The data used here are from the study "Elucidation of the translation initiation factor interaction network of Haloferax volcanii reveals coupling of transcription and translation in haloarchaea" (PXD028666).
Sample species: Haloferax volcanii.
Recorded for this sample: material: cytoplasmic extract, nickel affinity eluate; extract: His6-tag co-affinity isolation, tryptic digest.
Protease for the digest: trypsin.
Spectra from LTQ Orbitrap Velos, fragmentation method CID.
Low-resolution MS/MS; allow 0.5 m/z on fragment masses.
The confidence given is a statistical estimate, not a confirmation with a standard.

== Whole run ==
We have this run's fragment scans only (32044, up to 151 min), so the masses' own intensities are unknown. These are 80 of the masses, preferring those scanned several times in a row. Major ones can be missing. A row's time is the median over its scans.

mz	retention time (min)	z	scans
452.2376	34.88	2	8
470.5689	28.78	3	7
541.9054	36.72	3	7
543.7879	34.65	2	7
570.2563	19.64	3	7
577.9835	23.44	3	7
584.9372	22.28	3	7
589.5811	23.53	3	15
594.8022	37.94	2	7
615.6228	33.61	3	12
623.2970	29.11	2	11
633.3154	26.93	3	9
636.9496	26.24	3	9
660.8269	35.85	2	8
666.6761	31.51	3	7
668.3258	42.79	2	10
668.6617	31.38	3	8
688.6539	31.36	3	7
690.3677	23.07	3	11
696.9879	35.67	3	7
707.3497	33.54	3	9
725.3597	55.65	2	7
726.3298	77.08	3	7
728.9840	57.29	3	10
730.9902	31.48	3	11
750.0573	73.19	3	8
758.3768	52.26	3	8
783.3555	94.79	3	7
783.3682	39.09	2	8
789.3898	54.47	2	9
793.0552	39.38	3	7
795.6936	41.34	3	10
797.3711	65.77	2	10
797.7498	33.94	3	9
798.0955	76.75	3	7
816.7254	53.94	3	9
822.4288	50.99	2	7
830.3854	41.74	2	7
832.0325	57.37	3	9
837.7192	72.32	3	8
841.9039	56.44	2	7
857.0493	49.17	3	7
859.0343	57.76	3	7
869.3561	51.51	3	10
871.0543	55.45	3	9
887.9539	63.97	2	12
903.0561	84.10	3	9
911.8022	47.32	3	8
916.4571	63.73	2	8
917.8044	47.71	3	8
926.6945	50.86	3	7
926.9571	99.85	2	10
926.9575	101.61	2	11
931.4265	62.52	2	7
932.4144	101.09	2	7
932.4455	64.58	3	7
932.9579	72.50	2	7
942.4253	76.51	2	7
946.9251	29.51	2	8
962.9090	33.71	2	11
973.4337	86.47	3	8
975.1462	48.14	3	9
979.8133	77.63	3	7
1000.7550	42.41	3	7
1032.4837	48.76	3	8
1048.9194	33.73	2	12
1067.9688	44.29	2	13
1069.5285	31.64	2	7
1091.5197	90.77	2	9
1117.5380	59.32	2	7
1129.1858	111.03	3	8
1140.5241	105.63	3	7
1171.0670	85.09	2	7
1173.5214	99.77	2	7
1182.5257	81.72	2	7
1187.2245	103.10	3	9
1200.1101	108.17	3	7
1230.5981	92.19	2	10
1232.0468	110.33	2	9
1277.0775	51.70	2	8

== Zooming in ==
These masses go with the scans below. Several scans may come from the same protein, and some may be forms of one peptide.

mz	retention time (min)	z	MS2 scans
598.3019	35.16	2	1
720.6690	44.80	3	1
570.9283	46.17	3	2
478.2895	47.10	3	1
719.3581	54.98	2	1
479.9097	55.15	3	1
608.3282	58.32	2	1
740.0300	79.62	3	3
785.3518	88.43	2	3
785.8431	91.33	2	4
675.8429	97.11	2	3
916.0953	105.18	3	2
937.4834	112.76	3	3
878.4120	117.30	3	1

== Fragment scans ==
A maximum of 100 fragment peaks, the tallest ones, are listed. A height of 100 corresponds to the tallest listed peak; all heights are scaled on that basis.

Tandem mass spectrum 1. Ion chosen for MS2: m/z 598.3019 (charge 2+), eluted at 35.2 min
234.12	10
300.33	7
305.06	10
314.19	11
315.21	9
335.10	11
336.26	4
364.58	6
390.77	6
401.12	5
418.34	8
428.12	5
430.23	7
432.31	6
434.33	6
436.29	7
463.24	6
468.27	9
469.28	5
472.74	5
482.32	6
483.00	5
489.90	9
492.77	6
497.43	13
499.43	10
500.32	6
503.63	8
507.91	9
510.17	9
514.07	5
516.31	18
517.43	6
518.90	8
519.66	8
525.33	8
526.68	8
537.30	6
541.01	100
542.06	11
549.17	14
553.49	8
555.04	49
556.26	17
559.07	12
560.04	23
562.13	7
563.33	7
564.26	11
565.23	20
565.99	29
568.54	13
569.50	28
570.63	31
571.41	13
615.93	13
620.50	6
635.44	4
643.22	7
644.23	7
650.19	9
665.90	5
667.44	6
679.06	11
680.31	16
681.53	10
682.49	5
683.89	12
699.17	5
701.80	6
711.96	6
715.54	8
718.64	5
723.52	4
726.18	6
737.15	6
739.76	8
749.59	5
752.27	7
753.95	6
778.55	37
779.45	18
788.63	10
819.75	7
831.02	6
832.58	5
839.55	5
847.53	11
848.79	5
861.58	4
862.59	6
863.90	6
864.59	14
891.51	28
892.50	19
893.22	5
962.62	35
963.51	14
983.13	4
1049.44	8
Likeliest peptide: DREDYVLASK - 99%
Source protein: Aldo/keto reductase (JK351_10530, A0A8T5CQN5)
Interpreted peaks: y2 at 234.12, y3 at 305.06, y4 at 418.34, y5-H2O or b4-NH3 at 499.43, b4 at 516.31, y9++ at 541.01, y6 at 680.31, b6 at 778.55, b6 13C at 779.45, b7 at 891.51, b7 13C at 892.50, b8 at 962.62, b8 13C at 963.51, b9 at 1049.44

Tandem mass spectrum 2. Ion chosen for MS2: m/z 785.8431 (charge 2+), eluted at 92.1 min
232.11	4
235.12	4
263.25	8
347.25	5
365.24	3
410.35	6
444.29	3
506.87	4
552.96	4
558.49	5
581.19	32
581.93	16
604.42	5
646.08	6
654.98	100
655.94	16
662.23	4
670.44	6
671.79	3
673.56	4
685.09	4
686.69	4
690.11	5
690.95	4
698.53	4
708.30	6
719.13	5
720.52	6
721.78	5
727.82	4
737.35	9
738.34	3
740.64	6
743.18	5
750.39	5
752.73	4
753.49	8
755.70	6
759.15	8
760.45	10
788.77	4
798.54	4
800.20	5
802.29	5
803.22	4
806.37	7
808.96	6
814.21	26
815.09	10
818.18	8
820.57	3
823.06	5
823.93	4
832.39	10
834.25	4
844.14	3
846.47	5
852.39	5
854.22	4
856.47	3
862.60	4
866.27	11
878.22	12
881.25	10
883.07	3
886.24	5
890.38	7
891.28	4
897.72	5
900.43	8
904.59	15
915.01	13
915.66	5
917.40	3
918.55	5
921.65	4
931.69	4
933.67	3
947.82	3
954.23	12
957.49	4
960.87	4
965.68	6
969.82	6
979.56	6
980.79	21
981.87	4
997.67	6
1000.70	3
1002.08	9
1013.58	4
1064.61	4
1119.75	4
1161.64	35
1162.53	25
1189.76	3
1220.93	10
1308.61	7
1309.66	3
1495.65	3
Likeliest peptide: VYFPFDEDNPN(+0.98)GR - 98%
Source protein: Aldo/keto reductase (JK351_10530, A0A8T5CQN5)
Interpreted peaks: y2 at 232.11, a2 at 235.12, b2 at 263.25, y3 at 347.25, b3 at 410.35, y4 at 444.29, y10++ at 581.19, y11++ at 654.98, y7 at 802.29, y8-NH3 at 900.43, y8 at 917.40, b8 at 1013.58, y10 at 1161.64, y10 13C at 1162.53, y11 at 1308.61, y11 13C at 1309.66

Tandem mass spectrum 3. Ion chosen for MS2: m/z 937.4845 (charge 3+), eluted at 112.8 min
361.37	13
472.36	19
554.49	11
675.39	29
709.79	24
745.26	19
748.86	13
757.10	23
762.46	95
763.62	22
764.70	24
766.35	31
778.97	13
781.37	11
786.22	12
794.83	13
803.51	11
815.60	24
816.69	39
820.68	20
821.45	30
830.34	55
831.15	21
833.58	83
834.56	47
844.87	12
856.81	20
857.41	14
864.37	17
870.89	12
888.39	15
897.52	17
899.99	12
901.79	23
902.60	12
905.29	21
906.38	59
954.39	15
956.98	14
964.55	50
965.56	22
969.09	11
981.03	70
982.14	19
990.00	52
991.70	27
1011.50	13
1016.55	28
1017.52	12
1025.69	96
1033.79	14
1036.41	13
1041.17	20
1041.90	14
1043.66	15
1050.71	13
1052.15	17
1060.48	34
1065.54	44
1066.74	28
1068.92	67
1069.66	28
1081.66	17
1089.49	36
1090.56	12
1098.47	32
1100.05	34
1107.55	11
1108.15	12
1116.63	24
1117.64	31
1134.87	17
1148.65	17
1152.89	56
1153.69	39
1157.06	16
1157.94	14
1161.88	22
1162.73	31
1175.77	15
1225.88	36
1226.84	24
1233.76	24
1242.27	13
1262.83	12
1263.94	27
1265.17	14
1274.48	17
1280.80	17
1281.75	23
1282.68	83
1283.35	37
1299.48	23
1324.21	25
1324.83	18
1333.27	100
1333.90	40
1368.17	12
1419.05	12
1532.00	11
Likeliest peptide: TLNGLVEEGKVNYLGASTMASWQLTK - 99%
Source protein: Aldo/keto reductase (JK351_10530, A0A8T5CQN5)
Interpreted peaks: y3 at 361.37, y4-NH3 at 472.36, y5 at 675.39, b14-H2O++ at 757.10, y6 at 762.46, y6 13C at 763.62, b14++ at 766.35, y14++ at 778.97, b16++ at 830.34, y7 at 833.58, y7 13C at 834.56, y8 at 964.55, y8 13C at 965.56, y9 at 1065.54, y9 13C at 1066.74, b21++ at 1068.92, b22++ at 1161.88, b23++ at 1225.88, y12 at 1280.80

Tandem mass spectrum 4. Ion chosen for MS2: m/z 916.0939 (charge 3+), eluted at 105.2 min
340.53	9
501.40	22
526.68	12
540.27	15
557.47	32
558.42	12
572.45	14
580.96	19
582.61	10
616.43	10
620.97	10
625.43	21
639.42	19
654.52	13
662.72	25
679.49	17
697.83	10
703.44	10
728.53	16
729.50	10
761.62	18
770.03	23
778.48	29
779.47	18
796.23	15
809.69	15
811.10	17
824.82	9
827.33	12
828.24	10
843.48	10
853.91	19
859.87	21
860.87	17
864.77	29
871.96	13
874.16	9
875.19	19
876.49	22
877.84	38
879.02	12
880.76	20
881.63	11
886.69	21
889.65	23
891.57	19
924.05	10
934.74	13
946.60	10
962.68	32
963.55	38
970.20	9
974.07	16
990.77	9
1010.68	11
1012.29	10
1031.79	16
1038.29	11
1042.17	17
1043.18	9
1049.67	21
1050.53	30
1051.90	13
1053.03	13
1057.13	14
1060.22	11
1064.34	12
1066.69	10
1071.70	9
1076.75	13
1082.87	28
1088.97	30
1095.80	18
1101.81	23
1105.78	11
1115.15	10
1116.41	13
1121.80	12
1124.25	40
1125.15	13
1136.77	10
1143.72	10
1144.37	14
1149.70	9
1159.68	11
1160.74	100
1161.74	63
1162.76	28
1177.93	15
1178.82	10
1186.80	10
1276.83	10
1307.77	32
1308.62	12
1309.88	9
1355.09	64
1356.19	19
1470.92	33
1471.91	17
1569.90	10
Compared with scan 1, this peptide measures about 1550.67 Da heavier. The peaks in common include that scan's b6, b7, b8 and b9.
Likeliest peptide: DREDYVLASKVYFPFDEDNPNGR - 99%
Source protein: Aldo/keto reductase (JK351_10530, A0A8T5CQN5)
Interpreted peaks: b5++ at 340.53, y5 at 557.47, y5 13C at 558.42, y11++ or y6-H2O at 654.52, b5 at 679.49, b6 at 778.48, b6 13C at 779.47, y22+++ at 877.84, b7 at 891.57, b8 at 962.68, b17++ at 1038.29, b9 at 1049.67, b18++ at 1095.80, y19++ at 1116.41, b19-H2O++ or y10-NH3 at 1143.72, y10 at 1160.74, y10 13C at 1161.74, b11 at 1276.83, y11 at 1307.77, y11 13C at 1308.62, y12 at 1470.92, y12 13C at 1471.91, y13 at 1569.90

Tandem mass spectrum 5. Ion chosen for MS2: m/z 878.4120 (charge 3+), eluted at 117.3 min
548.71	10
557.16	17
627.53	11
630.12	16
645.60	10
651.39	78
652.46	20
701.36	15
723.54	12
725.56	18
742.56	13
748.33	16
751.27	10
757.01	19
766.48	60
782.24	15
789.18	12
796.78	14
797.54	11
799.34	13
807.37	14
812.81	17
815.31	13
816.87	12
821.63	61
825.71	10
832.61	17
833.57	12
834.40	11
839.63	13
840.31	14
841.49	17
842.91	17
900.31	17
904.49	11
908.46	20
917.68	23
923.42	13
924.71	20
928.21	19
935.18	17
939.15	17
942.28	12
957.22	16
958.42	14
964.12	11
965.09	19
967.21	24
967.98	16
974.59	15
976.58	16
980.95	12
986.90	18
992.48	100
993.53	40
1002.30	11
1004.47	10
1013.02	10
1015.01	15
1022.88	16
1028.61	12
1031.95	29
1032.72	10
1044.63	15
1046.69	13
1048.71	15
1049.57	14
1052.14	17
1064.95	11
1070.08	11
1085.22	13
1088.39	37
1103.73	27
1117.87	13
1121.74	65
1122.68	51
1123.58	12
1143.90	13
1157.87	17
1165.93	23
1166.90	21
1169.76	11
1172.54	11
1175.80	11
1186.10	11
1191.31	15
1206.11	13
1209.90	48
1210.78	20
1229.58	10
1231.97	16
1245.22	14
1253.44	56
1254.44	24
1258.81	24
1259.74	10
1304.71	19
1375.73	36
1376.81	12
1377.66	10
Likeliest peptide: KSSGVLETDEEEAHELLDAFEER - 99%
Source protein: Aldo/keto reductase (JK351_10530, A0A8T5CQN5)
Interpreted peaks: y5 at 651.39, y5 13C at 652.46, b14++ at 757.01, y6 at 766.48, b15++ at 821.63, b9 at 917.68, y16++ at 967.21, b10 at 1046.69, y18++ at 1088.39, y9 at 1121.74, y9 13C at 1122.68, b11 at 1175.80, y21++ at 1209.90, y22++ at 1253.44, y10 at 1258.81, y10 13C at 1259.74, b12 at 1304.71, b13 at 1375.73, b13 13C at 1376.81

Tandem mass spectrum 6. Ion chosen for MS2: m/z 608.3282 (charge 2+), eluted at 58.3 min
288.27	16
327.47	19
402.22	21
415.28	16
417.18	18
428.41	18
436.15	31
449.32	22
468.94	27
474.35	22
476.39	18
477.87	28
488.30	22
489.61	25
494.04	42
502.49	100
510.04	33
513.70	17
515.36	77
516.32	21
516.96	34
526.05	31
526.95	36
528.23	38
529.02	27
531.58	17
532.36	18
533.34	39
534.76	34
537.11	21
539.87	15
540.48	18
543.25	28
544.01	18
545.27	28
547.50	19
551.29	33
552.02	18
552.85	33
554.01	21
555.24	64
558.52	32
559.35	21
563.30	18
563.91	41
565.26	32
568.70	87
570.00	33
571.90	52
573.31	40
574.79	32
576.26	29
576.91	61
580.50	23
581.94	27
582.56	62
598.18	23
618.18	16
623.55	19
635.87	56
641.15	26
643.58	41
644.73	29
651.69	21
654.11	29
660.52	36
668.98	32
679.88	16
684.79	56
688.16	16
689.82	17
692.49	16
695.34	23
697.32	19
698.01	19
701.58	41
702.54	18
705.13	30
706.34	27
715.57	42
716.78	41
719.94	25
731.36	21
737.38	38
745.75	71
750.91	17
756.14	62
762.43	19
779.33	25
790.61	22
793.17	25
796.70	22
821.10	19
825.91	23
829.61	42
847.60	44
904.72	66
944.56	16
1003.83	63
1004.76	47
Likeliest peptide: VIVGGFQPENR - 80%; or another sequence or form - 20%
Source protein: N-methyl-L-tryptophan oxidase (solA, A0A8T5CS84), if the peptide is right
Interpreted peaks: y9++ at 502.49, y4 at 515.36, y4 13C at 516.32, y5 at 643.58, b7 at 701.58, b7 13C at 702.54, y6 at 790.61, y7 at 847.60, y8 at 904.72, y9 at 1003.83, y9 13C at 1004.76

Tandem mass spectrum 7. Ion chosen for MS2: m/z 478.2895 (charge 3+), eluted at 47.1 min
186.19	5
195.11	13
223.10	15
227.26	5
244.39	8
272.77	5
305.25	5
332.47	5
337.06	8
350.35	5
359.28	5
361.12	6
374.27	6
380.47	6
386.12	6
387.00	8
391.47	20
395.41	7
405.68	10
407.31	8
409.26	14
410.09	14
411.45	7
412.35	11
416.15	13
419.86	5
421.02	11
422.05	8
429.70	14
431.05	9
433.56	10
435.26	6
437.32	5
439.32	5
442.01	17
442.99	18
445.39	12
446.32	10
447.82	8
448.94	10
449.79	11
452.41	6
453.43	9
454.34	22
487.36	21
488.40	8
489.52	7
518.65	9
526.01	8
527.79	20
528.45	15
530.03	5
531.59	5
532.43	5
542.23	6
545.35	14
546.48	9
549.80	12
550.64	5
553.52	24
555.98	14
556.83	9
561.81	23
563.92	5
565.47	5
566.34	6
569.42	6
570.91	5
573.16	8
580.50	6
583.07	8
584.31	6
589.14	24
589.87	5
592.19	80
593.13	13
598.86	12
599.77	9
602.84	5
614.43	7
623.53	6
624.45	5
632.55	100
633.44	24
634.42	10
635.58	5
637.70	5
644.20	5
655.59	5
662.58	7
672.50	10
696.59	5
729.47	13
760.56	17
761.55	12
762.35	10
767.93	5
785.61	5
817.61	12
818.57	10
Likeliest peptide: SYKIGLVGKPSVGK - 99%
Source protein: Redox-regulated ATPase YchF (ychF, A0A6C0UWM2)
Interpreted peaks: a2 at 223.10, y9++ at 442.99, y5 at 487.36, y5 13C at 488.40, y11++ at 527.79, y12++ at 592.19, y7 at 672.50

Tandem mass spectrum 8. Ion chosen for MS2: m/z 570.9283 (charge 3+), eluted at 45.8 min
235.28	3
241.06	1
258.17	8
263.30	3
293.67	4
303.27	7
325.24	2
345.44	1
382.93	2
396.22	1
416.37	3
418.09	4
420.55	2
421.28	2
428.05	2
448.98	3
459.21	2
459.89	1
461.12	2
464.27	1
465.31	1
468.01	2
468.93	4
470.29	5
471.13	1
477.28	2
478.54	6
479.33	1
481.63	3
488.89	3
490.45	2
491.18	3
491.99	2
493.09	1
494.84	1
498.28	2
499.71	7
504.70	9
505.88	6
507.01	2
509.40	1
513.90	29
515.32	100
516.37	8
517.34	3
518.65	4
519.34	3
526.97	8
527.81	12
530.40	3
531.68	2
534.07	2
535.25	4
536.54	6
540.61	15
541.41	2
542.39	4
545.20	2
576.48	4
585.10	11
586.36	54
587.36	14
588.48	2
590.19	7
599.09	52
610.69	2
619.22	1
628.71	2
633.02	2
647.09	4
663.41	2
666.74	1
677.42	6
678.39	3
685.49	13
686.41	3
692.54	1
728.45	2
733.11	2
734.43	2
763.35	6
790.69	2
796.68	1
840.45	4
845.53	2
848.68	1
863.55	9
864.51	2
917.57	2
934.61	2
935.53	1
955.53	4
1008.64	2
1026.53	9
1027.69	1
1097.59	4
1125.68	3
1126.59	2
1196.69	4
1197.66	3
Likeliest peptide: ADPHDPTEYVAPDGAR - 99%
Source protein: Aldo/keto reductase (JK351_10530, A0A8T5CQN5)
Interpreted peaks: y5++ at 258.17, y3 at 303.27, b4 at 421.28, b9-H2O++ at 504.70, b9++ at 513.90, y5 at 515.32, y5 13C at 516.37, y6 at 586.36, y6 13C at 587.36, b11++ at 599.09, y7 at 685.49, y7 13C at 686.41, b8 at 863.55, b8 13C at 864.51, b9 at 1026.53, b9 13C at 1027.69, b10 at 1125.68, b10 13C at 1126.59, b11 at 1196.69, b11 13C at 1197.66

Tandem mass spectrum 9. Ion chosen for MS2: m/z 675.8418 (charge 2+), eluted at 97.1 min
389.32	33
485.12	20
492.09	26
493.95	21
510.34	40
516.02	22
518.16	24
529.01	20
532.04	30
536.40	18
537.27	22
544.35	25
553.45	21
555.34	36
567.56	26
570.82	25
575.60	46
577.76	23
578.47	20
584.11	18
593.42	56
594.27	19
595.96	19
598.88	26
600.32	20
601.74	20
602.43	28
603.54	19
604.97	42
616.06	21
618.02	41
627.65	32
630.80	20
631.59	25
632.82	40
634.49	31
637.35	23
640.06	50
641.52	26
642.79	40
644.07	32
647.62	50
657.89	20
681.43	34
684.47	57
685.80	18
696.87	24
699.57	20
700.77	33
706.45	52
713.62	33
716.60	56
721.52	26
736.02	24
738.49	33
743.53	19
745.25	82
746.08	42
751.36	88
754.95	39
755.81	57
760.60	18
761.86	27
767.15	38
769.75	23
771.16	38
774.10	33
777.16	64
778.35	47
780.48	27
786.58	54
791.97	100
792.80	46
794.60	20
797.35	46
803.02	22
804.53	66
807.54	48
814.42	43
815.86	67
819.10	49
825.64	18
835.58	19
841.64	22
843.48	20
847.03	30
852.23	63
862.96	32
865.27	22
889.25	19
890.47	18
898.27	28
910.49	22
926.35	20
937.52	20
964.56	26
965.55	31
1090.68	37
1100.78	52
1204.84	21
Likeliest peptide: SEGIEEAVFKIE - 80%; or another sequence or form - 20%
Source protein: ArsR family transcriptional regulator (FQA18_09620, A0A558GAU6), if the peptide is right
Interpreted peaks: y3 at 389.32, y4 at 536.40, y11++ at 632.82, y6 at 706.45, b7 at 716.60, y7 at 835.58, y8 at 964.56, b10 at 1090.68

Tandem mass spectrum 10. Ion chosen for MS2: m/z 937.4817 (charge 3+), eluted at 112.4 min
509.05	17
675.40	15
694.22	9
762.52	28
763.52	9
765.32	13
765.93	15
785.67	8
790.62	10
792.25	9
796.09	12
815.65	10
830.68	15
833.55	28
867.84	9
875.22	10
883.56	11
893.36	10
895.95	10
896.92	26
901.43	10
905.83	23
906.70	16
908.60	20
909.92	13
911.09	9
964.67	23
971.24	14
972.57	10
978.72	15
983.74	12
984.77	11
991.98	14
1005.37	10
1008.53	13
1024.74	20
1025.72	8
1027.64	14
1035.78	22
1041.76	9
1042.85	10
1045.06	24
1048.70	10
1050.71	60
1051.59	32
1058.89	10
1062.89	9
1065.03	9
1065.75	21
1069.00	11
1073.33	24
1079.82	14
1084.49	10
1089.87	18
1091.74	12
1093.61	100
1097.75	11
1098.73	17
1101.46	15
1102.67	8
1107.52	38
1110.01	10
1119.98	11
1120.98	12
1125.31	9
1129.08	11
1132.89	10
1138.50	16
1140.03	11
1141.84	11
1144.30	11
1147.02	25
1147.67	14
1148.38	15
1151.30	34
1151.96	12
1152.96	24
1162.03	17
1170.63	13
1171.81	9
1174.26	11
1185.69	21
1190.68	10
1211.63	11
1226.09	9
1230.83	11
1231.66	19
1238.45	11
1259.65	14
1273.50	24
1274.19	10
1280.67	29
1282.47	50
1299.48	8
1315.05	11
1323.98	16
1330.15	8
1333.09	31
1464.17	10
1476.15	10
The same precursor as scan 3 and at about the same time. Recurring here: that scan's b21++, b22++, y5, y6, y7, y8, y9 and y12.
Likeliest peptide: TLNGLVEEGKVNYLGASTMASWQLTK - 99%
Source protein: Aldo/keto reductase (JK351_10530, A0A8T5CQN5)
Interpreted peaks: y5 at 675.40, y6 at 762.52, y6 13C at 763.52, y7 at 833.55, y8 at 964.67, b10 at 1041.76, y19++ at 1042.85, y9 at 1065.75, b21++ at 1069.00, y20++ at 1107.52, b22++ at 1162.03, y12 at 1280.67, b24++ at 1282.47, b25++ at 1333.09

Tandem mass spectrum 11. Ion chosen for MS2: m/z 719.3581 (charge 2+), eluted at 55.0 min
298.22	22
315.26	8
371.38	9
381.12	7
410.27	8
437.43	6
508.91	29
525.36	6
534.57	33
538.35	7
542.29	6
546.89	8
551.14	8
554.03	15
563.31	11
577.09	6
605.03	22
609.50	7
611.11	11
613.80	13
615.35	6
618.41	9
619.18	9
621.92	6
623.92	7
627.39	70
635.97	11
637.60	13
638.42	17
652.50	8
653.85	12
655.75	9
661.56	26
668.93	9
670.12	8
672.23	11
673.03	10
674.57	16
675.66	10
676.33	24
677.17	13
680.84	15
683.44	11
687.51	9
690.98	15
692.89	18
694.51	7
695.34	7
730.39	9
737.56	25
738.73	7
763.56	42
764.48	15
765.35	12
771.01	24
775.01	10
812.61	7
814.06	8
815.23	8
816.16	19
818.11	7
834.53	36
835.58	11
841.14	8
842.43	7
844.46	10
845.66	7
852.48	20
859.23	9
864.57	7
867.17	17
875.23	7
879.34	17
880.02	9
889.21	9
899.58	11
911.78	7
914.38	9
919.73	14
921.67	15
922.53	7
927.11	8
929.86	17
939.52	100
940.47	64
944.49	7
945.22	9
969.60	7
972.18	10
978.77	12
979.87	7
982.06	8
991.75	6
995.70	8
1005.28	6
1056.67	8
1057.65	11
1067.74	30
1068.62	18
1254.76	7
Likeliest peptide: ALWKSDVNDYAR - 99%
Source protein: Aldo/keto reductase (JK351_10530, A0A8T5CQN5)
Interpreted peaks: b3 at 371.38, y9++ at 534.57, y10++ at 627.39, y5 at 638.42, b6-H2O at 683.44, y6 at 737.56, y6 13C at 738.73, y7-H2O at 834.53, y7-H2O 13C at 835.58, y7 at 852.48, y8 at 939.52, y8 13C at 940.47, y9 at 1067.74, y9 13C at 1068.62

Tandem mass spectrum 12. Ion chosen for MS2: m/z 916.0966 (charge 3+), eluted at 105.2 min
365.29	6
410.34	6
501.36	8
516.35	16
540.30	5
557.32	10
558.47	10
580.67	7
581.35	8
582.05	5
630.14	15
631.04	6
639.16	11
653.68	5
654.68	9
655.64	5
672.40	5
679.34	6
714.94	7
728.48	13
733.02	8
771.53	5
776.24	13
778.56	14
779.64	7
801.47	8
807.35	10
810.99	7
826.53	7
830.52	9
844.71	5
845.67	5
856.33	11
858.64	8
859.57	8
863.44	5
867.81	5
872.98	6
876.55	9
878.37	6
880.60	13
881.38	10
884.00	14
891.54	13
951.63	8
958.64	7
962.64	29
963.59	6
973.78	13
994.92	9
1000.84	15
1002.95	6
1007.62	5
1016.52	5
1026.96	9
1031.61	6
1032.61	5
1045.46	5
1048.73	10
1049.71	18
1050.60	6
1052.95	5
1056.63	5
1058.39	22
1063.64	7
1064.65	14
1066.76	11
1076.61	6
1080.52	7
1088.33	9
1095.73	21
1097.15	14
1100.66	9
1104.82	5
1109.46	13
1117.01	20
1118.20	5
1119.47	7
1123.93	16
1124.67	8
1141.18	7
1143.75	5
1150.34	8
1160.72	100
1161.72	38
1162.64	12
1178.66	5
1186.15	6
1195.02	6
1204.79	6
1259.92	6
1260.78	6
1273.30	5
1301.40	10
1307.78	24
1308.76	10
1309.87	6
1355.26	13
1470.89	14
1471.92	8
Same precursor as scan 4 and at about the same time. Recurring here: scan 4's b6, b7, b8, b9, b18++, y10, y11 and y12.
Likeliest peptide: DREDYVLASKVYFPFDEDNPNGR - 99%
Source protein: Aldo/keto reductase (JK351_10530, A0A8T5CQN5)
Interpreted peaks: b4 at 516.35, b11-H2O++ at 630.14, b11++ at 639.16, y11++ at 654.68, y6 at 672.40, b6 at 778.56, b6 13C at 779.64, y7 at 801.47, b7 at 891.54, b8 at 962.64, b8 13C at 963.59, b16++ at 973.78, b9 at 1049.71, b9 13C at 1050.60, y9 at 1063.64, b18++ at 1095.73, y10 at 1160.72, y10 13C at 1161.72, y11 at 1307.78, y11 13C at 1308.76, y12 at 1470.89, y12 13C at 1471.92

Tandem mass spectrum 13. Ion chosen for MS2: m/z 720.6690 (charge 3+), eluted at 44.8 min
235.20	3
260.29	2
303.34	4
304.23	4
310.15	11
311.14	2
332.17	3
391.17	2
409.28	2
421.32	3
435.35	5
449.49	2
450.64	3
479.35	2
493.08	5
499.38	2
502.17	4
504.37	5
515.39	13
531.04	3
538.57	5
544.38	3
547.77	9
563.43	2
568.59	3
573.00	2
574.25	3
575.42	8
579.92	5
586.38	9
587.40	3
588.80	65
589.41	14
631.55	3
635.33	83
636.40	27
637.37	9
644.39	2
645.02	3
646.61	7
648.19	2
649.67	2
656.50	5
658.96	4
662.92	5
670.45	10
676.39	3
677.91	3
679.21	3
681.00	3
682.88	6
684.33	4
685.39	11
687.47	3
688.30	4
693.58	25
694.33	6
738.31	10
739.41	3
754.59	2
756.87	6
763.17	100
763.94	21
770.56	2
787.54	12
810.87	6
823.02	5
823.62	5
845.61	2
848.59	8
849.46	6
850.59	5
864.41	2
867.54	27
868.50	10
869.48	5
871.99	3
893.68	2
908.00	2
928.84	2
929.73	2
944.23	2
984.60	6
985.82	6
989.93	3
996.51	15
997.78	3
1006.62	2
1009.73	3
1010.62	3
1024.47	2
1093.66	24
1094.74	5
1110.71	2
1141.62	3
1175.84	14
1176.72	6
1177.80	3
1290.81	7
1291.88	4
Likeliest peptide: YERADPHDPTEYVAPDGAR picked at isotope +1 - 99%
Source protein: Aldo/keto reductase (JK351_10530, A0A8T5CQN5)
Interpreted peaks: y3 at 303.34, a3 at 421.32, y5 at 515.39, y6 at 586.38, y6 13C at 587.40, b5 at 635.33, b5 13C at 636.40, y7 at 685.39, b12++ at 738.31, y14++ at 763.17, b13++ at 787.54, y8 at 848.59, b8 at 984.60, y11 at 1175.84, y11 13C at 1176.72, y12 at 1290.81, y12 13C at 1291.88

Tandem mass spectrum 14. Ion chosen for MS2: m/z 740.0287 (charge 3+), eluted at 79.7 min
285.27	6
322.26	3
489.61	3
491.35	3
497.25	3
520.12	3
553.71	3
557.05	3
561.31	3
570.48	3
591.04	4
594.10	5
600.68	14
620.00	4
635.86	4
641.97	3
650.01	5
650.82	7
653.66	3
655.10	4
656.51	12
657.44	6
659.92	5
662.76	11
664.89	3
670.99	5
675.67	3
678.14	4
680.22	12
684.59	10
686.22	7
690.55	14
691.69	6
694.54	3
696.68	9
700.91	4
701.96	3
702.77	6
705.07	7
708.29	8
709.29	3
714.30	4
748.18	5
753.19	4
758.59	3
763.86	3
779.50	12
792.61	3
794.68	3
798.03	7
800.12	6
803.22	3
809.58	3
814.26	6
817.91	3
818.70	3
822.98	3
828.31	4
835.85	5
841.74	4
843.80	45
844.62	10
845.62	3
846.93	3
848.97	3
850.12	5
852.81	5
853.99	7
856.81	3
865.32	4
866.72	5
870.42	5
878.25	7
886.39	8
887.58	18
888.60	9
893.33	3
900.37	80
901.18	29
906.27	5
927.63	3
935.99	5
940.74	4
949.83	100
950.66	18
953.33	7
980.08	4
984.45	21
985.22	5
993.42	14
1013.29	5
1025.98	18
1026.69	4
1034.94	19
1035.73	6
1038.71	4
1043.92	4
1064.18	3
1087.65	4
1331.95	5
Likeliest peptide: (-17.03)-QIGSDHELSHRDVVEIVSTN - 90%
Source protein: Redox-regulated ATPase YchF (ychF, A0A6C0UWM2)
Interpreted peaks: b16+++ at 600.68, b12++ at 680.22, b15++ at 843.80, b16++ at 900.37, b17++ at 949.83, b18-NH3++ or b18-H2O++ at 984.45, b18++ at 993.42, b19-H2O++ or b19-NH3++ at 1034.94

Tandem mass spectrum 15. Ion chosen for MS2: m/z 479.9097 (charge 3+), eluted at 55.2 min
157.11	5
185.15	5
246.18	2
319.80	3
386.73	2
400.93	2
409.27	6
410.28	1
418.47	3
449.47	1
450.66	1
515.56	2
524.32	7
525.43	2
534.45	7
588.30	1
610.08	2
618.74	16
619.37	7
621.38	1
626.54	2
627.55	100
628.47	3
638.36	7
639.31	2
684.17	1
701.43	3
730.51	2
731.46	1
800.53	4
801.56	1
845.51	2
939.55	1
Same neutral mass as scan 11, at another charge and at about the same time. Recurring here: scan 11's y5, y8, y9++ and y10++.
Likeliest peptide: ALWKSDVNDYAR - 99%
Source protein: Aldo/keto reductase (JK351_10530, A0A8T5CQN5)
Interpreted peaks: b2 at 185.15, y2 at 246.18, y5++ at 319.80, y3 at 409.27, y3 13C at 410.28, y4 at 524.32, y9++ at 534.45, y10-H2O++ or y10-NH3++ at 618.74, y10++ at 627.55, y5 at 638.36, y5 13C at 639.31, b6 at 701.43, b7 at 800.53, b7 13C at 801.56, y8 at 939.55

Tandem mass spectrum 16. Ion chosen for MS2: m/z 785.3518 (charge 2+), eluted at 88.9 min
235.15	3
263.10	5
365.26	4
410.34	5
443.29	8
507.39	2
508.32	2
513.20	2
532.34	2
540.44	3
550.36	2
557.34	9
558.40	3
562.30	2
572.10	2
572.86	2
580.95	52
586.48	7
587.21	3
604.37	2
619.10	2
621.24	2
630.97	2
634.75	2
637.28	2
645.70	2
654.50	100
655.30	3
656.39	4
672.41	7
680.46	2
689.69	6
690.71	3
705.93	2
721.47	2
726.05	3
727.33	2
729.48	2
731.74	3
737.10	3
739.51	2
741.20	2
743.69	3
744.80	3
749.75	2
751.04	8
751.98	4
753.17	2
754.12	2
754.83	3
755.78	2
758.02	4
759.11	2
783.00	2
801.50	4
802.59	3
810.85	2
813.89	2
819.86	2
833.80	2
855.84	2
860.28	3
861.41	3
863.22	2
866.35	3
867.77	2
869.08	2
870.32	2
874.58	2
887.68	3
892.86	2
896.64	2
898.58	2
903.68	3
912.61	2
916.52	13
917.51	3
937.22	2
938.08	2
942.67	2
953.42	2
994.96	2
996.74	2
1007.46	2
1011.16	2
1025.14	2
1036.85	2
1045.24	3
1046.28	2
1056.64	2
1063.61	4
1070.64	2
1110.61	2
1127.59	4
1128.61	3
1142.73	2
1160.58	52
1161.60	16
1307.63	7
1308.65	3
Relative to scan 4, the neutral mass is about 1176.57 Da lighter. Shared peaks include that scan's y5, y10 and y11.
Likeliest peptide: VYFPFDEDNPNGR - 99%
Source protein: Aldo/keto reductase (JK351_10530, A0A8T5CQN5)
Interpreted peaks: b3 at 410.34, y4 at 443.29, y9++ at 532.34, y5-NH3 at 540.44, y5 at 557.34, y5 13C at 558.40, y10++ at 580.95, b5 or y11++ at 654.50, y6 at 672.41, y7 at 801.50, y8 at 916.52, y8 13C at 917.51, y9 at 1063.61, b9 at 1127.59, b9 13C at 1128.61, y10 at 1160.58, y10 13C at 1161.60, y11 at 1307.63, y11 13C at 1308.65

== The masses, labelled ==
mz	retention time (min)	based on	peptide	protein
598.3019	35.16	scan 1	DREDYVLASK	Aldo/keto reductase (A0A8T5CQN5)
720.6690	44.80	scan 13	YERADPHDPTEYVAPDGAR picked at isotope +1	Aldo/keto reductase (A0A8T5CQN5)
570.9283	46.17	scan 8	ADPHDPTEYVAPDGAR	Aldo/keto reductase (A0A8T5CQN5)
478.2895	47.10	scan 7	SYKIGLVGKPSVGK	ychF
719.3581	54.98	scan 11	ALWKSDVNDYAR	Aldo/keto reductase (A0A8T5CQN5)
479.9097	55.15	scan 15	ALWKSDVNDYAR	Aldo/keto reductase (A0A8T5CQN5)
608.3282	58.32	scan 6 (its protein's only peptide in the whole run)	VIVGGFQPENR (uncertain)	solA, if the peptide is right (rests on one peptide)
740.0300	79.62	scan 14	(-17.03)-QIGSDHELSHRDVVEIVSTN	ychF
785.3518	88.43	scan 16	VYFPFDEDNPNGR	Aldo/keto reductase (A0A8T5CQN5)
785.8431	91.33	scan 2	VYFPFDEDNPN(+0.98)GR	Aldo/keto reductase (A0A8T5CQN5)
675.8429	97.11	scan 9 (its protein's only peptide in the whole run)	SEGIEEAVFKIE (uncertain)	ArsR family transcriptional regulator (A0A558GAU6), if the peptide is right (rests on one peptide)
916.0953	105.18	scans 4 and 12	DREDYVLASKVYFPFDEDNPNGR	Aldo/keto reductase (A0A8T5CQN5)
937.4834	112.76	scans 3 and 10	TLNGLVEEGKVNYLGASTMASWQLTK	Aldo/keto reductase (A0A8T5CQN5)
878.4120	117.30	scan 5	KSSGVLETDEEEAHELLDAFEER	Aldo/keto reductase (A0A8T5CQN5)

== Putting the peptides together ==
- Scans 1, 2, 3, 4, 5, 8, 10, 11, 12, 13, 15 and 16: 8 peptides of Aldo/keto reductase (JK351_10530, A0A8T5CQN5). These scans cover residues 28-50, 80-102, 145-182 and 227-245 of its 340 residues.
- Scans 7 and 14: 2 peptides of Redox-regulated ATPase YchF (ychF, A0A6C0UWM2). These scans cover residues 2-15 and 377-396 of its 396 residues.